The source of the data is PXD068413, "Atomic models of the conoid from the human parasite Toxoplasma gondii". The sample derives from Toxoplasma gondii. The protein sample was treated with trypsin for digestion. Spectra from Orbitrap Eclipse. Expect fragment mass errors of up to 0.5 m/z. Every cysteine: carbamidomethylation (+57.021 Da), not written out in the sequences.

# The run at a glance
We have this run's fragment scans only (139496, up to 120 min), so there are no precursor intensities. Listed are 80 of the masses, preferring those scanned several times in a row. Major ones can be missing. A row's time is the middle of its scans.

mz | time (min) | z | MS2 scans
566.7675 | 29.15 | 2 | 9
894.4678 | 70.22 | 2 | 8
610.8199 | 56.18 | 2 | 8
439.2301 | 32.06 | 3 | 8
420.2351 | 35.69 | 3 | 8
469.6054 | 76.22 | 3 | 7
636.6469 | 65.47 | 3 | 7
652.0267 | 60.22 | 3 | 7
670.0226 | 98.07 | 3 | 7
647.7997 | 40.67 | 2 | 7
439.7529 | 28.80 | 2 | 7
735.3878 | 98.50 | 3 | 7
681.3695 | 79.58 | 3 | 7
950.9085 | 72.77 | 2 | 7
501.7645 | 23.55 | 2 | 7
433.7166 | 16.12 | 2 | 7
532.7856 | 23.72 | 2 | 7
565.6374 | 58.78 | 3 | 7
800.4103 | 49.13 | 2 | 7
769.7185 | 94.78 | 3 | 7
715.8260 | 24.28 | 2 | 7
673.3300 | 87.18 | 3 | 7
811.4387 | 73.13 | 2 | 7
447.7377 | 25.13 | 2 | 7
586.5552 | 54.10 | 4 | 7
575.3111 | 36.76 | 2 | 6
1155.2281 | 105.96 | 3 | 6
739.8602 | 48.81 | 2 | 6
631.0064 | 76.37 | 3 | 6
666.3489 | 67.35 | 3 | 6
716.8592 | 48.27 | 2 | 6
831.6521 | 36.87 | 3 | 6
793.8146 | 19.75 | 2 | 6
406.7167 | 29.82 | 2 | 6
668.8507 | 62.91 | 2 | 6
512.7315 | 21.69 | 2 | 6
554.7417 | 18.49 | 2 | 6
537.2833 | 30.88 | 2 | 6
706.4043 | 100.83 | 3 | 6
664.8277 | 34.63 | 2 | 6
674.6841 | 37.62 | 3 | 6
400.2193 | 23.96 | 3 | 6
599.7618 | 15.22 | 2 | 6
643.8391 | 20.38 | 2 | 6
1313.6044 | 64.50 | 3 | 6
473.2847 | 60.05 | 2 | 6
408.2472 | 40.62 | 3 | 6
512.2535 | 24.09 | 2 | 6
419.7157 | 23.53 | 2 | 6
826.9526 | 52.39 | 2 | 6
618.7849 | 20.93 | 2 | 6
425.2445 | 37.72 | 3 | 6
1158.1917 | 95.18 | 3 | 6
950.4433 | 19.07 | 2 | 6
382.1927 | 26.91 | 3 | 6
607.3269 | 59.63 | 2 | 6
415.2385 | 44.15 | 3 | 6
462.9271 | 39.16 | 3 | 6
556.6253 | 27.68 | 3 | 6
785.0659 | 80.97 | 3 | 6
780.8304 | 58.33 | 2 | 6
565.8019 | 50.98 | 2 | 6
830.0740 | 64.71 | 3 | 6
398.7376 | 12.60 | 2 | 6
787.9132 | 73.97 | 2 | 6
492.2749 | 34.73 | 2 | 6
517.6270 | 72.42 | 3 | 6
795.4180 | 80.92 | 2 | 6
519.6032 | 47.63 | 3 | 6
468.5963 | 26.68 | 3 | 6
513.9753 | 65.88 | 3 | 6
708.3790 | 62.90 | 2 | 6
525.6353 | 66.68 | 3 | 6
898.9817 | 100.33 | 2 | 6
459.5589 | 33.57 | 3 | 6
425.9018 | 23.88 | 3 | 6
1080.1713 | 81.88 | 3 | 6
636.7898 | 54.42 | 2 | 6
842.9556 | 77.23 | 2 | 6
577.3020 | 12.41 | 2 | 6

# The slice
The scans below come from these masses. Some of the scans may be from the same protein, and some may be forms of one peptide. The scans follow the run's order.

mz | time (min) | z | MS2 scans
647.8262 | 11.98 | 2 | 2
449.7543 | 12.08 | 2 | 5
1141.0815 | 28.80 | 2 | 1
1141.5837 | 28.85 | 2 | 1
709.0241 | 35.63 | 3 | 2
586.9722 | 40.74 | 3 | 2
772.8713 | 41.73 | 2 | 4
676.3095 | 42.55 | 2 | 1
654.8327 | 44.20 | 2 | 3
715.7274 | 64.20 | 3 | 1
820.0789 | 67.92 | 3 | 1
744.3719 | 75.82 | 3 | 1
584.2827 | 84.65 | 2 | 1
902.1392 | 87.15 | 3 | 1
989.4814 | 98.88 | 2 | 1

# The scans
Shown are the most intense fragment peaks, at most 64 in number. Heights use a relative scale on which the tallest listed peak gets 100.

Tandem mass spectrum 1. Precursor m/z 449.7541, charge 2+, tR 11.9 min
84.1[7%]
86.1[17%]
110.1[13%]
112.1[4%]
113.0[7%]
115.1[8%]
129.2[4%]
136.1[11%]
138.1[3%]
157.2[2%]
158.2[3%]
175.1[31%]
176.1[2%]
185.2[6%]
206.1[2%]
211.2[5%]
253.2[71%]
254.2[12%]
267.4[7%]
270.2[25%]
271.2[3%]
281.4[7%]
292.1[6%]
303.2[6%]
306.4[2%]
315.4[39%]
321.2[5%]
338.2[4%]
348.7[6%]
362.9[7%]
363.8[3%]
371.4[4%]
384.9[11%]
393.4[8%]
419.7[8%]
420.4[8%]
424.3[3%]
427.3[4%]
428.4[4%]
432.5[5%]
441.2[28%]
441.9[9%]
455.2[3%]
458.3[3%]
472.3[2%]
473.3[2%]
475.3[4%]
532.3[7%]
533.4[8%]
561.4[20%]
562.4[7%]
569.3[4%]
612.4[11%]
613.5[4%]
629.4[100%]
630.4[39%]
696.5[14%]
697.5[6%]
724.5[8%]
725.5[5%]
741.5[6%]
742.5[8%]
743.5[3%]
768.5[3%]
Sequence: LRPGHYR [0.98]
Labelled peaks:
110.1  immonium H
136.1  immonium Y
157.2  y1-H2O
158.2  y1-NH3
175.1  y1
253.2  b2-NH3
270.2  b2
315.4  y5++
321.2  y2-NH3
338.2  y2
424.3  b4
458.3  y3-NH3
475.3  y3
532.3  y4
533.4  a5
561.4  b5
562.4  b5 isotope
612.4  y5-NH3
613.5  y5-NH3 isotope
629.4  y5
630.4  y5 isotope
724.5  b6
725.5  b6 isotope
768.5  y6-NH3

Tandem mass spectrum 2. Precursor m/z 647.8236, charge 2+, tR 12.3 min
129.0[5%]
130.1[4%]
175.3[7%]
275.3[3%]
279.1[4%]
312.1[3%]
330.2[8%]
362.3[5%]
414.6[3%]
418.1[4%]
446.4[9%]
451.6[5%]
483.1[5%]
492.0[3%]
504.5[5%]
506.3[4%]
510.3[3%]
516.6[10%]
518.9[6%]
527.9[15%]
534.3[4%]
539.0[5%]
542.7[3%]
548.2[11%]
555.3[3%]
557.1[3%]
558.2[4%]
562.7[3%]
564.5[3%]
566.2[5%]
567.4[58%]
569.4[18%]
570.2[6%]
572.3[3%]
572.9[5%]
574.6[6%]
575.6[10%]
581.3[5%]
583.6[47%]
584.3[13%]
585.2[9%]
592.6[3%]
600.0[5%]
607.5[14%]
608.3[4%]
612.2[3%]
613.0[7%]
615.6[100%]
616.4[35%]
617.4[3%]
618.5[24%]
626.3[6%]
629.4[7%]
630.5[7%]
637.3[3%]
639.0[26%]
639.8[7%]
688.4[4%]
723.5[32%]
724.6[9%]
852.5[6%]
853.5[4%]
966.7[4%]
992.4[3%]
Sequence: EAELEPHEGKR [0.99]
Labelled peaks:
175.3  y1
312.1  b3-H2O
330.2  b3
362.3  y6++
548.2  y9++
572.3  b5
583.6  y10++
626.3  y5
639.0  prec-H2O++
723.5  y6
724.6  y6 isotope
852.5  y7

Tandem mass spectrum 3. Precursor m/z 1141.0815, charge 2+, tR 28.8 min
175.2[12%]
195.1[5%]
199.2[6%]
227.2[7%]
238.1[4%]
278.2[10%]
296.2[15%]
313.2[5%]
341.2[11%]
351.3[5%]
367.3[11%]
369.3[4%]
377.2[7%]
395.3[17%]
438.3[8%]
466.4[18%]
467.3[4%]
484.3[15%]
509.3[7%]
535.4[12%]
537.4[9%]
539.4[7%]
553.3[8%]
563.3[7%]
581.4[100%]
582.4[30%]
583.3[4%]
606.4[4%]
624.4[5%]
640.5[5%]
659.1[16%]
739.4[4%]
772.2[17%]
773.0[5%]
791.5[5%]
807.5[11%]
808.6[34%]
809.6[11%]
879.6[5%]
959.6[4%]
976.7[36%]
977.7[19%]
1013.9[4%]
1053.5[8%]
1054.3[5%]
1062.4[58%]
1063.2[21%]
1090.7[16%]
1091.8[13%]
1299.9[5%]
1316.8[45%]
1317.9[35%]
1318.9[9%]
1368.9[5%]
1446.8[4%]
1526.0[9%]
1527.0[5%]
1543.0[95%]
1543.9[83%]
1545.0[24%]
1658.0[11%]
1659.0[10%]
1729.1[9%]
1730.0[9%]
Sequence: ASPPTVADPEPENPAPATHVKR [0.99]
Labelled peaks:
175.2  y1
238.1  b3-H2O
535.4  b6-H2O
539.4  y4
553.3  b6
606.4  b7-H2O
624.4  b7
640.5  y5
659.1  y12++
739.4  b8
772.2  y14++
791.5  y7-NH3
808.6  y7
809.6  y7 isotope
879.6  y8
959.6  y9-NH3
976.7  y9
977.7  y9 isotope
1062.4  y20++
1090.7  y10
1091.8  y10 isotope
1299.9  y12-NH3
1316.8  y12
1317.9  y12 isotope
1526.0  y14-NH3
1527.0  y14-NH3 isotope
1543.0  y14
1543.9  y14 isotope
1658.0  y15
1659.0  y15 isotope
1729.1  y16
1730.0  y16 isotope

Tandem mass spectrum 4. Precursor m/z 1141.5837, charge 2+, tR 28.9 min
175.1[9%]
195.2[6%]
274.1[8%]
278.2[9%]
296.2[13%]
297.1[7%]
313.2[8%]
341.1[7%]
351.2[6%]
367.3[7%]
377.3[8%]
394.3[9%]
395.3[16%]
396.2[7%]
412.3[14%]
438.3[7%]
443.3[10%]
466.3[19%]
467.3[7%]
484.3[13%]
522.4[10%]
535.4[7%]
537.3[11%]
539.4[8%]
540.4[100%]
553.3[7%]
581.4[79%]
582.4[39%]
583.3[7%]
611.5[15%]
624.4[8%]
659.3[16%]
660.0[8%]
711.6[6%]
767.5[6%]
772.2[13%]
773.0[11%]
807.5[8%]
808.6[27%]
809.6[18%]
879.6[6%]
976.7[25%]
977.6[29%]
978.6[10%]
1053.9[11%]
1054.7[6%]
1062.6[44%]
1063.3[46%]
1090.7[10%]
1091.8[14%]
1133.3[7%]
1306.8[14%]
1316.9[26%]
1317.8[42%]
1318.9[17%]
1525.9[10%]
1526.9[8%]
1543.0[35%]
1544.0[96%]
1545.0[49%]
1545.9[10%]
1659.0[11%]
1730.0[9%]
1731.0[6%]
Sequence: ASPPTVADPEPENPAPATHVKR with an M+1 precursor [0.80]; else ASPPTVADPEPEN(deam)PAPATHVKR [0.20]
Either deamidation, or the instrument picked a heavier isotope.
Labelled peaks (first sequence):
175.1  y1
522.4  y4-NH3
535.4  b6-H2O
539.4  y4
553.3  b6
624.4  b7
711.6  y6
772.2  y14++
808.6  y7
809.6  y7 isotope
879.6  y8
976.7  y9
1062.6  b11
1090.7  y10
1316.9  y12
1525.9  y14-NH3
1526.9  y14-NH3 isotope
1543.0  y14

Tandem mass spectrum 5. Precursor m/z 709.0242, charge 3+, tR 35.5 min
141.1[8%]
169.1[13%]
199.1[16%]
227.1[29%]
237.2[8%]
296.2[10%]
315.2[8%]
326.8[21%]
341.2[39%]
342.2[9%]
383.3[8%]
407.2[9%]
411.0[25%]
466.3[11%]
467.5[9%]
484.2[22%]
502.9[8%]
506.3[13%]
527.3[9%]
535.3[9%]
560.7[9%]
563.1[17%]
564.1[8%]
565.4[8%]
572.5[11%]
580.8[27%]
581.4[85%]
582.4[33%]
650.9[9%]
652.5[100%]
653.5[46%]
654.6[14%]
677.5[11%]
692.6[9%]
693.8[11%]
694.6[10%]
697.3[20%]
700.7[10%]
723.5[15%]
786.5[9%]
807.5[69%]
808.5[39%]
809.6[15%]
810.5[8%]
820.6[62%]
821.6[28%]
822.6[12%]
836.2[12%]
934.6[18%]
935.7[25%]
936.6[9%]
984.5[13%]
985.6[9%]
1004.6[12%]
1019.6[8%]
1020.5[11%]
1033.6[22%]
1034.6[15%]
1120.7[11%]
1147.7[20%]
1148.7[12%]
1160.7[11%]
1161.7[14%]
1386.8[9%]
Relative to scan 3, this peptide measures about 156.10 Da lighter. Shifted by that mass: that scan's y4 to 383.3 (y3 here), y5 to 484.2 (y4 here), y7 to 652.5 (y6 here), y8 to 723.5 (y7 here), y9 to 820.6 (y8 here).
Sequence: ASPPTVADPEPENPAPATHVK [0.99]
Labelled peaks:
141.1  b2-H2O
326.8  y6++
383.3  y3
411.0  y8++
466.3  y4-H2O
484.2  y4
535.3  b6-H2O
580.8  y11++
652.5  y6
723.5  y7
820.6  y8
934.6  y9
935.7  y18++
1160.7  y11
1386.8  y13

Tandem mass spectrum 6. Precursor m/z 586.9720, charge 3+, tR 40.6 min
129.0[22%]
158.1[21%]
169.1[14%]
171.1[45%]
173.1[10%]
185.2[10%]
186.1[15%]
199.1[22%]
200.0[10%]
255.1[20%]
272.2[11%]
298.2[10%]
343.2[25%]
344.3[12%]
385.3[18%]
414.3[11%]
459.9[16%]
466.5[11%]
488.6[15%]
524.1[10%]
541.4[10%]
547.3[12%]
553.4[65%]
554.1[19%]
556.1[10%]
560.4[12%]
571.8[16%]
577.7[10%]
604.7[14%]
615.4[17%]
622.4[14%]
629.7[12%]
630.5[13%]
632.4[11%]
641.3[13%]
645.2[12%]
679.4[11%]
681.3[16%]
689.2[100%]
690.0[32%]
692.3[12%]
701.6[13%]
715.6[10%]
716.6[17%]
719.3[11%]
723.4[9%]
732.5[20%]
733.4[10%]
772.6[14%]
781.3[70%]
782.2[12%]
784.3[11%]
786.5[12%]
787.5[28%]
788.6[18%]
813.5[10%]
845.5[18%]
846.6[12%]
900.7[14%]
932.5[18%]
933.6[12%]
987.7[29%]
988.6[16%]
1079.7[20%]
Sequence: TPPSPAEFSGSTSLKPR [0.99]
Labelled peaks:
158.1  y1-NH3
171.1  a2
199.1  b2
272.2  y2
414.3  b8++ or y8-H2O++
553.4  y16+++
689.2  y13++
701.6  y6
732.5  y14++
781.3  y15++
788.6  y7
845.5  y8
846.6  y8 isotope
932.5  y9
933.6  y9 isotope
1079.7  y10

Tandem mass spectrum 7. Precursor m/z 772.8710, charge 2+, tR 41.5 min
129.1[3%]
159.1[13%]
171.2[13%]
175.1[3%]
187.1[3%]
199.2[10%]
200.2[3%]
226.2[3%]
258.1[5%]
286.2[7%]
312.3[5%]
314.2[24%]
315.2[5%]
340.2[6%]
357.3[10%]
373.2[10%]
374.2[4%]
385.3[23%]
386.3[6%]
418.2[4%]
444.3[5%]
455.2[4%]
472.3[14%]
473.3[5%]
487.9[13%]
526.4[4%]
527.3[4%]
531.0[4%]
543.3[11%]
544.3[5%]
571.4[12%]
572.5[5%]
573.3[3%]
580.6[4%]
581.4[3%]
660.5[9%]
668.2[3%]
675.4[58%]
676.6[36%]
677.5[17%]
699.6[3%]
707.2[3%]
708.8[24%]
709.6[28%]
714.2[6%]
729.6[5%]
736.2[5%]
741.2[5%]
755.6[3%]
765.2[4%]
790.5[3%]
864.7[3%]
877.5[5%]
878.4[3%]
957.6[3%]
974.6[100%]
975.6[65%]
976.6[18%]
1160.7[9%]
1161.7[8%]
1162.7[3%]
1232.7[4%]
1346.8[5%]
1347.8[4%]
Sequence: VVDAWPSDPQSTSR [0.99]
Labelled peaks:
159.1  immonium W
171.2  a2
175.1  y1
199.2  b2
286.2  a3
314.2  b3
357.3  a4
385.3  b4
386.3  b4 isotope
487.9  y9++
543.3  a5
571.4  b5
572.5  b5 isotope
675.4  y6
755.6  b7
790.5  y7
877.5  y8
878.4  y8 isotope
974.6  y9
975.6  y9 isotope
1160.7  y10
1161.7  y10 isotope
1346.8  y12
1347.8  y12 isotope

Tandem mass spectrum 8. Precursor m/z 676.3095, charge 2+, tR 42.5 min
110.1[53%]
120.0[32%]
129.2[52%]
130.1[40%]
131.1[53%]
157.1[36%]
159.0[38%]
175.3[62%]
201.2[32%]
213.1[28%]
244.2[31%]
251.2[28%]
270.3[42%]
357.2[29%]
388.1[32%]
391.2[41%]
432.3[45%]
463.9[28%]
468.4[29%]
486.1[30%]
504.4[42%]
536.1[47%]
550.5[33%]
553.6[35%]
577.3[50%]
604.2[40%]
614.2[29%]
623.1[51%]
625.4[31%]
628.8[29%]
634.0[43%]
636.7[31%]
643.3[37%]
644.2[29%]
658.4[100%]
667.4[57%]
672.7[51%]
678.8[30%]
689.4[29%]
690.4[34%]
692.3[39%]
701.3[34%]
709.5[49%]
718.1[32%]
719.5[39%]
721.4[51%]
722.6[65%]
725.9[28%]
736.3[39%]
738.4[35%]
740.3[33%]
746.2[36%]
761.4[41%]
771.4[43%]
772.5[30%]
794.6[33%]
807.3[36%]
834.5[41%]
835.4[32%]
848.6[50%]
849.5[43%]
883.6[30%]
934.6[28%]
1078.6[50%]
Sequence: SADTESALWESR [0.99]
Labelled peaks:
131.1  a2
157.1  y1-H2O
175.3  y1
357.2  b4-H2O
391.2  y3
486.1  b5-H2O
504.4  b5
577.3  y4
667.4  prec-H2O++
690.4  y5
761.4  y6
848.6  y7
1078.6  y9

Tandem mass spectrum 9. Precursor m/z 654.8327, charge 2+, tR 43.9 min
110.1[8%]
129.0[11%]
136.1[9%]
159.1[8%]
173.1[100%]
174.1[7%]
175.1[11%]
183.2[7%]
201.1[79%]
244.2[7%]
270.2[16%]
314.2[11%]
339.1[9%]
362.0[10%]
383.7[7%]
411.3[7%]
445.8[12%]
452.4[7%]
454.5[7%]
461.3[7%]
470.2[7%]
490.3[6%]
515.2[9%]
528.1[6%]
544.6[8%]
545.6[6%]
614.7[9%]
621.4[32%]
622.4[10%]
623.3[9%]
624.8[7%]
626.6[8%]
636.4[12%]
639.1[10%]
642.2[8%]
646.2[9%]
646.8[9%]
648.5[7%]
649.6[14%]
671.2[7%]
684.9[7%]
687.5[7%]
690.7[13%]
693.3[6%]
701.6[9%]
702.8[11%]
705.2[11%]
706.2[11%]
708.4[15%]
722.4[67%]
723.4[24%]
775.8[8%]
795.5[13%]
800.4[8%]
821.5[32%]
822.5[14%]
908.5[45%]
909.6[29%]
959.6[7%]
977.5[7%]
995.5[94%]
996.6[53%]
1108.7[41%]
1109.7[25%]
Sequence: SILSSVTCNTAR [0.99]
Labelled peaks:
173.1  a2
175.1  y1
183.2  b2-H2O
201.1  b2
314.2  b3
362.0  y6++
411.3  y7++
445.8  y8-H2O++
461.3  y4
470.2  b5-H2O
621.4  y5
622.4  y5 isotope
646.2  prec-H2O++
722.4  y6
723.4  y6 isotope
821.5  y7
822.5  y7 isotope
908.5  y8
909.6  y8 isotope
977.5  y9-H2O
995.5  y9
996.6  y9 isotope
1108.7  y10
1109.7  y10 isotope

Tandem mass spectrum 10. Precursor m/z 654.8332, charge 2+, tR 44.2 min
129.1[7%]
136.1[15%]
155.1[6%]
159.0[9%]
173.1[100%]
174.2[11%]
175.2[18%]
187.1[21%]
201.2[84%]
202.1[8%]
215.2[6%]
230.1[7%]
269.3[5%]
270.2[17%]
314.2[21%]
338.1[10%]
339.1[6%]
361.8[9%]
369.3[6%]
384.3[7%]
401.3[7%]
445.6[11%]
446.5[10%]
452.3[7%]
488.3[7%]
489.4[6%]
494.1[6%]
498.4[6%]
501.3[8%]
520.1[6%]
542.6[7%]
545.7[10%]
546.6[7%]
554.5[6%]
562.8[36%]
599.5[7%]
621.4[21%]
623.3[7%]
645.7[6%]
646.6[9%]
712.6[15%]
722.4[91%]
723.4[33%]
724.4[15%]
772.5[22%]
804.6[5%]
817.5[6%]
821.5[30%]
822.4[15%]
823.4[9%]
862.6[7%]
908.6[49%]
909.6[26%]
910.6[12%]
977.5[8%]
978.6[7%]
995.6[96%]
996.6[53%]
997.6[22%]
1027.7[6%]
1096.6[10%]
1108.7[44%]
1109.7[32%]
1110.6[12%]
The same precursor as scan 9 and at about the same time. The peaks in common include scan 9's y1, y5, y6, y6++, y7, y8, y9 and y10.
Sequence: SILSSVTCNTAR [0.99]
Labelled peaks:
173.1  a2
175.2  y1
201.2  b2
314.2  b3
361.8  y6++
384.3  b4-NH3
401.3  b4
488.3  b5
498.4  y9++
621.4  y5
722.4  y6
723.4  y6 isotope
821.5  y7
822.4  y7 isotope
908.6  y8
909.6  y8 isotope
977.5  y9-H2O
995.6  y9
996.6  y9 isotope
1108.7  y10
1109.7  y10 isotope

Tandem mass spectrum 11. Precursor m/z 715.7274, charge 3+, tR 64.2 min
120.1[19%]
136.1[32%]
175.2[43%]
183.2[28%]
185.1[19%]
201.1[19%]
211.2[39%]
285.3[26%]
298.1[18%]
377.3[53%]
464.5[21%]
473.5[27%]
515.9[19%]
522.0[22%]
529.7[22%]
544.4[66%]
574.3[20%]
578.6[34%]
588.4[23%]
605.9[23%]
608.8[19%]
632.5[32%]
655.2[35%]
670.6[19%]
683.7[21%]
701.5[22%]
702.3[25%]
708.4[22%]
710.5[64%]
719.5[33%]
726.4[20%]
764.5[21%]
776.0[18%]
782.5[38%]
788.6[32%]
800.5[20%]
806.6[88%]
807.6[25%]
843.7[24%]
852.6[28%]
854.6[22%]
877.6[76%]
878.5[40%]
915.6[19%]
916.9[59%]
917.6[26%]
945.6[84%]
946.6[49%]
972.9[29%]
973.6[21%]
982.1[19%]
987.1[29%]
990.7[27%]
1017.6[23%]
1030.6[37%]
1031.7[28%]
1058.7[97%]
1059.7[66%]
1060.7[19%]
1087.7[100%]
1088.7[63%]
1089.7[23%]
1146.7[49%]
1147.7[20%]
Sequence: LPRPSSGSYLPLASSTATAIR [0.99]
Labelled peaks:
136.1  immonium Y
175.2  y1
183.2  a2
211.2  b2
464.5  b4 or b9-H2O++
473.5  b9++
544.4  y11++
578.6  b11++
632.5  y6
670.6  b13++
701.5  y7-H2O
719.5  y7
726.4  y14++
764.5  b8-H2O
782.5  b8
806.6  y8
807.6  y8 isotope
843.7  b17++
877.6  y9
878.5  y9 isotope
945.6  b9
946.6  b9 isotope
973.6  y10-NH3
990.7  y10
1058.7  b10
1059.7  b10 isotope
1087.7  y11
1088.7  y11 isotope

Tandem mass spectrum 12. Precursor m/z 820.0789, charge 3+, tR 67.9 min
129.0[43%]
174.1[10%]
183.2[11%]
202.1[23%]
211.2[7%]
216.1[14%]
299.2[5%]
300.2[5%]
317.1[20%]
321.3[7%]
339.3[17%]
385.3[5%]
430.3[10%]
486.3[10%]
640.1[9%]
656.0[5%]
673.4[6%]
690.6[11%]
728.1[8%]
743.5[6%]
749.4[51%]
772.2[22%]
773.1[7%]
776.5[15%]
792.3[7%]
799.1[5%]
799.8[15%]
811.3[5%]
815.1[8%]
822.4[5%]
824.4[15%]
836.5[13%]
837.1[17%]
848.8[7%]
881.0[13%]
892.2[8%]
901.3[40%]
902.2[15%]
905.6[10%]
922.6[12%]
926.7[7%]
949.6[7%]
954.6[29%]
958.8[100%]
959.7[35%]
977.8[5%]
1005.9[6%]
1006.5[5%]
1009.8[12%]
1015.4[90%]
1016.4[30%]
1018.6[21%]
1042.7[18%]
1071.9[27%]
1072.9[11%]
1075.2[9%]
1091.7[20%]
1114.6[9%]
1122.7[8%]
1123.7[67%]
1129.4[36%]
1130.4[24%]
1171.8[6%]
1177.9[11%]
Sequence: NSDLLDEEYTRPVGGSVSGPLPR [0.99]
Labelled peaks:
174.1  a2
202.1  b2
299.2  b3-H2O
317.1  b3
385.3  y3
430.3  b4
640.1  y13++
690.6  y14++
772.2  y15++
815.1  b15-H2O++
836.5  y16++
892.2  y17-H2O++
901.3  y17++
926.7  y10
949.6  y18-H2O++
958.8  y18++
1015.4  y19++
1071.9  y20++
1122.7  y12
1129.4  y21++

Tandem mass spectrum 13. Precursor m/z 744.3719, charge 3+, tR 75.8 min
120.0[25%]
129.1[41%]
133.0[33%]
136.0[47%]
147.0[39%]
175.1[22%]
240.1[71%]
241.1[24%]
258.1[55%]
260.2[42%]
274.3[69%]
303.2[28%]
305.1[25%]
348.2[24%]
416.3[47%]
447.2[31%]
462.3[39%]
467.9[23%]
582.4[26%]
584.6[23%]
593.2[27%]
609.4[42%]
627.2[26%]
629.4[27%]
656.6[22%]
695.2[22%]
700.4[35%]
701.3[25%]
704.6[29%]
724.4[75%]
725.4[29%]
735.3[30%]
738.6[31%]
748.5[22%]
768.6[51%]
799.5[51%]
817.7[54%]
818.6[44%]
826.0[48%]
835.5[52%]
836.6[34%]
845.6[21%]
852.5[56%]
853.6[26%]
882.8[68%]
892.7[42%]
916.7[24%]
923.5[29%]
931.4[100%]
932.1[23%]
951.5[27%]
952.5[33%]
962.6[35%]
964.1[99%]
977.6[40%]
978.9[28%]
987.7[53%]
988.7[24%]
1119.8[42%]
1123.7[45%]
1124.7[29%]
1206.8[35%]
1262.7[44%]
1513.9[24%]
Sequence: EQLPLHVYQGDVQDFSDLK [0.99]
Labelled peaks:
120.0  immonium F
129.1  y1-H2O
136.0  immonium Y
147.0  y1
240.1  b2-H2O
258.1  b2
260.2  y2
305.1  y5++
462.3  y4
609.4  y5
724.4  y6
725.4  y6 isotope
738.6  prec-H2O+++
748.5  y13-H2O++
799.5  b7-H2O
826.0  y14++
852.5  y7
853.6  y7 isotope
882.8  y15++
931.4  y16++
951.5  y8
962.6  b8-H2O
987.7  y17++
1123.7  y10
1124.7  y10 isotope
1513.9  y13

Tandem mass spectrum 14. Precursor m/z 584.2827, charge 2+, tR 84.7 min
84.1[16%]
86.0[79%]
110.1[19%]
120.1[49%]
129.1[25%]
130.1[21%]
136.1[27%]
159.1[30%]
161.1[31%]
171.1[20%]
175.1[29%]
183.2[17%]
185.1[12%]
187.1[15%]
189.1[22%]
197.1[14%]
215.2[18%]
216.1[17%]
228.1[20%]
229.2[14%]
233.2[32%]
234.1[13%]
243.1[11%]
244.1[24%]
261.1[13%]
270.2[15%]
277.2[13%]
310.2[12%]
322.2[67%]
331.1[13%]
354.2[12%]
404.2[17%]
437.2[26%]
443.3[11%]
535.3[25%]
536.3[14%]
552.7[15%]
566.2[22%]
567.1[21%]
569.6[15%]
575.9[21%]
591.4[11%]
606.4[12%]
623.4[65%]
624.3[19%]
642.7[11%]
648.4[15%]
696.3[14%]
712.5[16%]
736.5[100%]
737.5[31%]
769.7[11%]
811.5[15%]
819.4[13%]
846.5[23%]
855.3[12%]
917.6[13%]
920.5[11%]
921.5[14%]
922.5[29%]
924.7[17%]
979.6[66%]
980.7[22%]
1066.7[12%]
Sequence: TSGWLWDFR [0.99]
Labelled peaks:
86.0  immonium L/I
120.1  immonium F
159.1  immonium W
161.1  a2
171.1  b2-H2O
175.1  y1
189.1  b2
228.1  b3-H2O
322.2  y2
404.2  a4
437.2  y3
606.4  y4-NH3
623.4  y4
624.3  y4 isotope
736.5  y5
737.5  y5 isotope
846.5  b7
922.5  y6
979.6  y7
980.7  y7 isotope
1066.7  y8

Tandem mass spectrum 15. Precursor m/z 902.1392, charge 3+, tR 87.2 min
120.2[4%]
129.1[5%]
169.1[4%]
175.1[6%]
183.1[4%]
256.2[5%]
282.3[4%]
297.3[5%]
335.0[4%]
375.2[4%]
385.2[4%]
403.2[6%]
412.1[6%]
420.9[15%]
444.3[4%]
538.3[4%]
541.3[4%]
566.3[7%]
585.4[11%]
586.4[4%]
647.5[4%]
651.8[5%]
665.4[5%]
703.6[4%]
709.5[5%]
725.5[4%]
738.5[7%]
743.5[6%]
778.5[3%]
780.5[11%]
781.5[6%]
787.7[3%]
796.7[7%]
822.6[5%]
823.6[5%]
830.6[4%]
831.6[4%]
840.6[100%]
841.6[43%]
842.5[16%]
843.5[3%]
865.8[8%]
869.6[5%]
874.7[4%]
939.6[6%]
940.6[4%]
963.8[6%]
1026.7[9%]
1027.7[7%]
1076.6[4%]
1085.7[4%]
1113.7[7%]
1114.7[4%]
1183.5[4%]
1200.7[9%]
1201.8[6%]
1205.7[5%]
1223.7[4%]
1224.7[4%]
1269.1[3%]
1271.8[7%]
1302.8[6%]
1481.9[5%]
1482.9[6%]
Sequence: APSFYVDPAKFPLASSSVPGTPLAER [0.99]
Labelled peaks:
120.2  immonium F
169.1  b2
256.2  b3
385.2  b4-H2O
403.2  b4
420.9  y8++
566.3  b5
585.4  y5
586.4  y5 isotope
665.4  b6
725.5  y7-H2O
743.5  y7
780.5  b7
781.5  b7 isotope
796.7  b15++
822.6  y8-H2O
840.6  y8
841.6  y8 isotope
939.6  y9
940.6  y9 isotope
1026.7  y10
1027.7  y10 isotope
1076.6  b10
1113.7  y11
1114.7  y11 isotope
1200.7  y12
1201.8  y12 isotope
1205.7  b11-H2O
1223.7  b11
1224.7  b11 isotope
1271.8  y13
1302.8  b12-H2O
1481.9  y15
1482.9  y15 isotope

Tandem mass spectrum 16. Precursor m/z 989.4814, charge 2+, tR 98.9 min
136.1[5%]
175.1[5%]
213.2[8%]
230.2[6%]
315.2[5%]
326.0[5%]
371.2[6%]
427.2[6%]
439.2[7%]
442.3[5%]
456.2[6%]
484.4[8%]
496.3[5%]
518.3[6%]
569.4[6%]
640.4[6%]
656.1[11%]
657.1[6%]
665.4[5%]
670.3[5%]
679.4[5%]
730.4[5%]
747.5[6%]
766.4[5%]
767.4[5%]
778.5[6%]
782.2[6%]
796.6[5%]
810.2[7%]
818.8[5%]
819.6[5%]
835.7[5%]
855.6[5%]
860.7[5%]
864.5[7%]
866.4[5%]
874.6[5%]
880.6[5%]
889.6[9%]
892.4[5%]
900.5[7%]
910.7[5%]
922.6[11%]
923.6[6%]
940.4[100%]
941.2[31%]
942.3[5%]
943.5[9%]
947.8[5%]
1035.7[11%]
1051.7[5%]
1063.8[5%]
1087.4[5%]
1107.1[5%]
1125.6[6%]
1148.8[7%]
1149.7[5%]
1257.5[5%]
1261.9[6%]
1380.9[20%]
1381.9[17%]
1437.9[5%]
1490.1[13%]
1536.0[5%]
Sequence: DNPDVDSSLLGSLFGTQGR [0.99]
Labelled peaks:
175.1  y1
213.2  b2-NH3
230.2  b2
442.3  b4
656.1  b6
657.1  b6 isotope
665.4  y6
778.5  y7
922.6  y9
923.6  y9 isotope
943.5  b9
1035.7  y10
1148.8  y11
1149.7  y11 isotope
1437.9  y14

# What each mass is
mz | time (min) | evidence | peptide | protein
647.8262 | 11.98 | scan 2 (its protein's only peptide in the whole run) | EAELEPHEGKR | G10 family protein (A0A125YTC7) (rests on one peptide)
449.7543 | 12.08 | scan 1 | LRPGHYR | Uncharacterized protein (A0A125YKM9)
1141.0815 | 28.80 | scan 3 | ASPPTVADPEPENPAPATHVKR | Uncharacterized protein (A0A125YKM9)
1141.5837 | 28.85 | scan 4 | ASPPTVADPEPENPAPATHVKR with an M+1 precursor (uncertain) | Uncharacterized protein (A0A125YKM9)
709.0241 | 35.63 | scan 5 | ASPPTVADPEPENPAPATHVK | Uncharacterized protein (A0A125YKM9)
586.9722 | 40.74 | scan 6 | TPPSPAEFSGSTSLKPR | DHHC zinc finger domain-containing protein (A0A125YY95)
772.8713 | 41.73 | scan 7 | VVDAWPSDPQSTSR | Uncharacterized protein (A0A125YKM9)
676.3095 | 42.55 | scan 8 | SADTESALWESR | Uncharacterized protein (S8G3J1)
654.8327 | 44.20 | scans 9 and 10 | SILSSVTCNTAR | Uncharacterized protein (A0A125YKM9)
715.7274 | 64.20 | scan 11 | LPRPSSGSYLPLASSTATAIR | DHHC zinc finger domain-containing protein (A0A125YY95)
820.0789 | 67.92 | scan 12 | NSDLLDEEYTRPVGGSVSGPLPR | DHHC zinc finger domain-containing protein (A0A125YY95)
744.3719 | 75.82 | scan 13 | EQLPLHVYQGDVQDFSDLK | DHHC zinc finger domain-containing protein (A0A125YY95)
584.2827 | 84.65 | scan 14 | TSGWLWDFR | DHHC zinc finger domain-containing protein (A0A125YY95)
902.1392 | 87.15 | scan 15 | APSFYVDPAKFPLASSSVPGTPLAER | DHHC zinc finger domain-containing protein (A0A125YY95)
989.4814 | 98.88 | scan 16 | DNPDVDSSLLGSLFGTQGR | Uncharacterized protein (S8G3J1)

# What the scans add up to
- Scans 1, 3, 4, 5, 7, 9 and 10: 5 peptides of Uncharacterized protein (TGME49_238380, A0A125YKM9). These scans cover residues 2-13, 34-40, 68-81 and 140-161 of its 880 residues.
- Scans 6, 11, 12, 13, 14 and 15: 6 peptides of DHHC zinc finger domain-containing protein (TGME49_293730, A0A125YY95). These scans cover residues 720-728, 745-788, 811-836 and 906-941 of its 971 residues.
- Scans 8 and 16: 2 peptides of Uncharacterized protein (TGME49_310300, S8G3J1). These scans cover residues 671-682 and 911-929 of its 930 residues.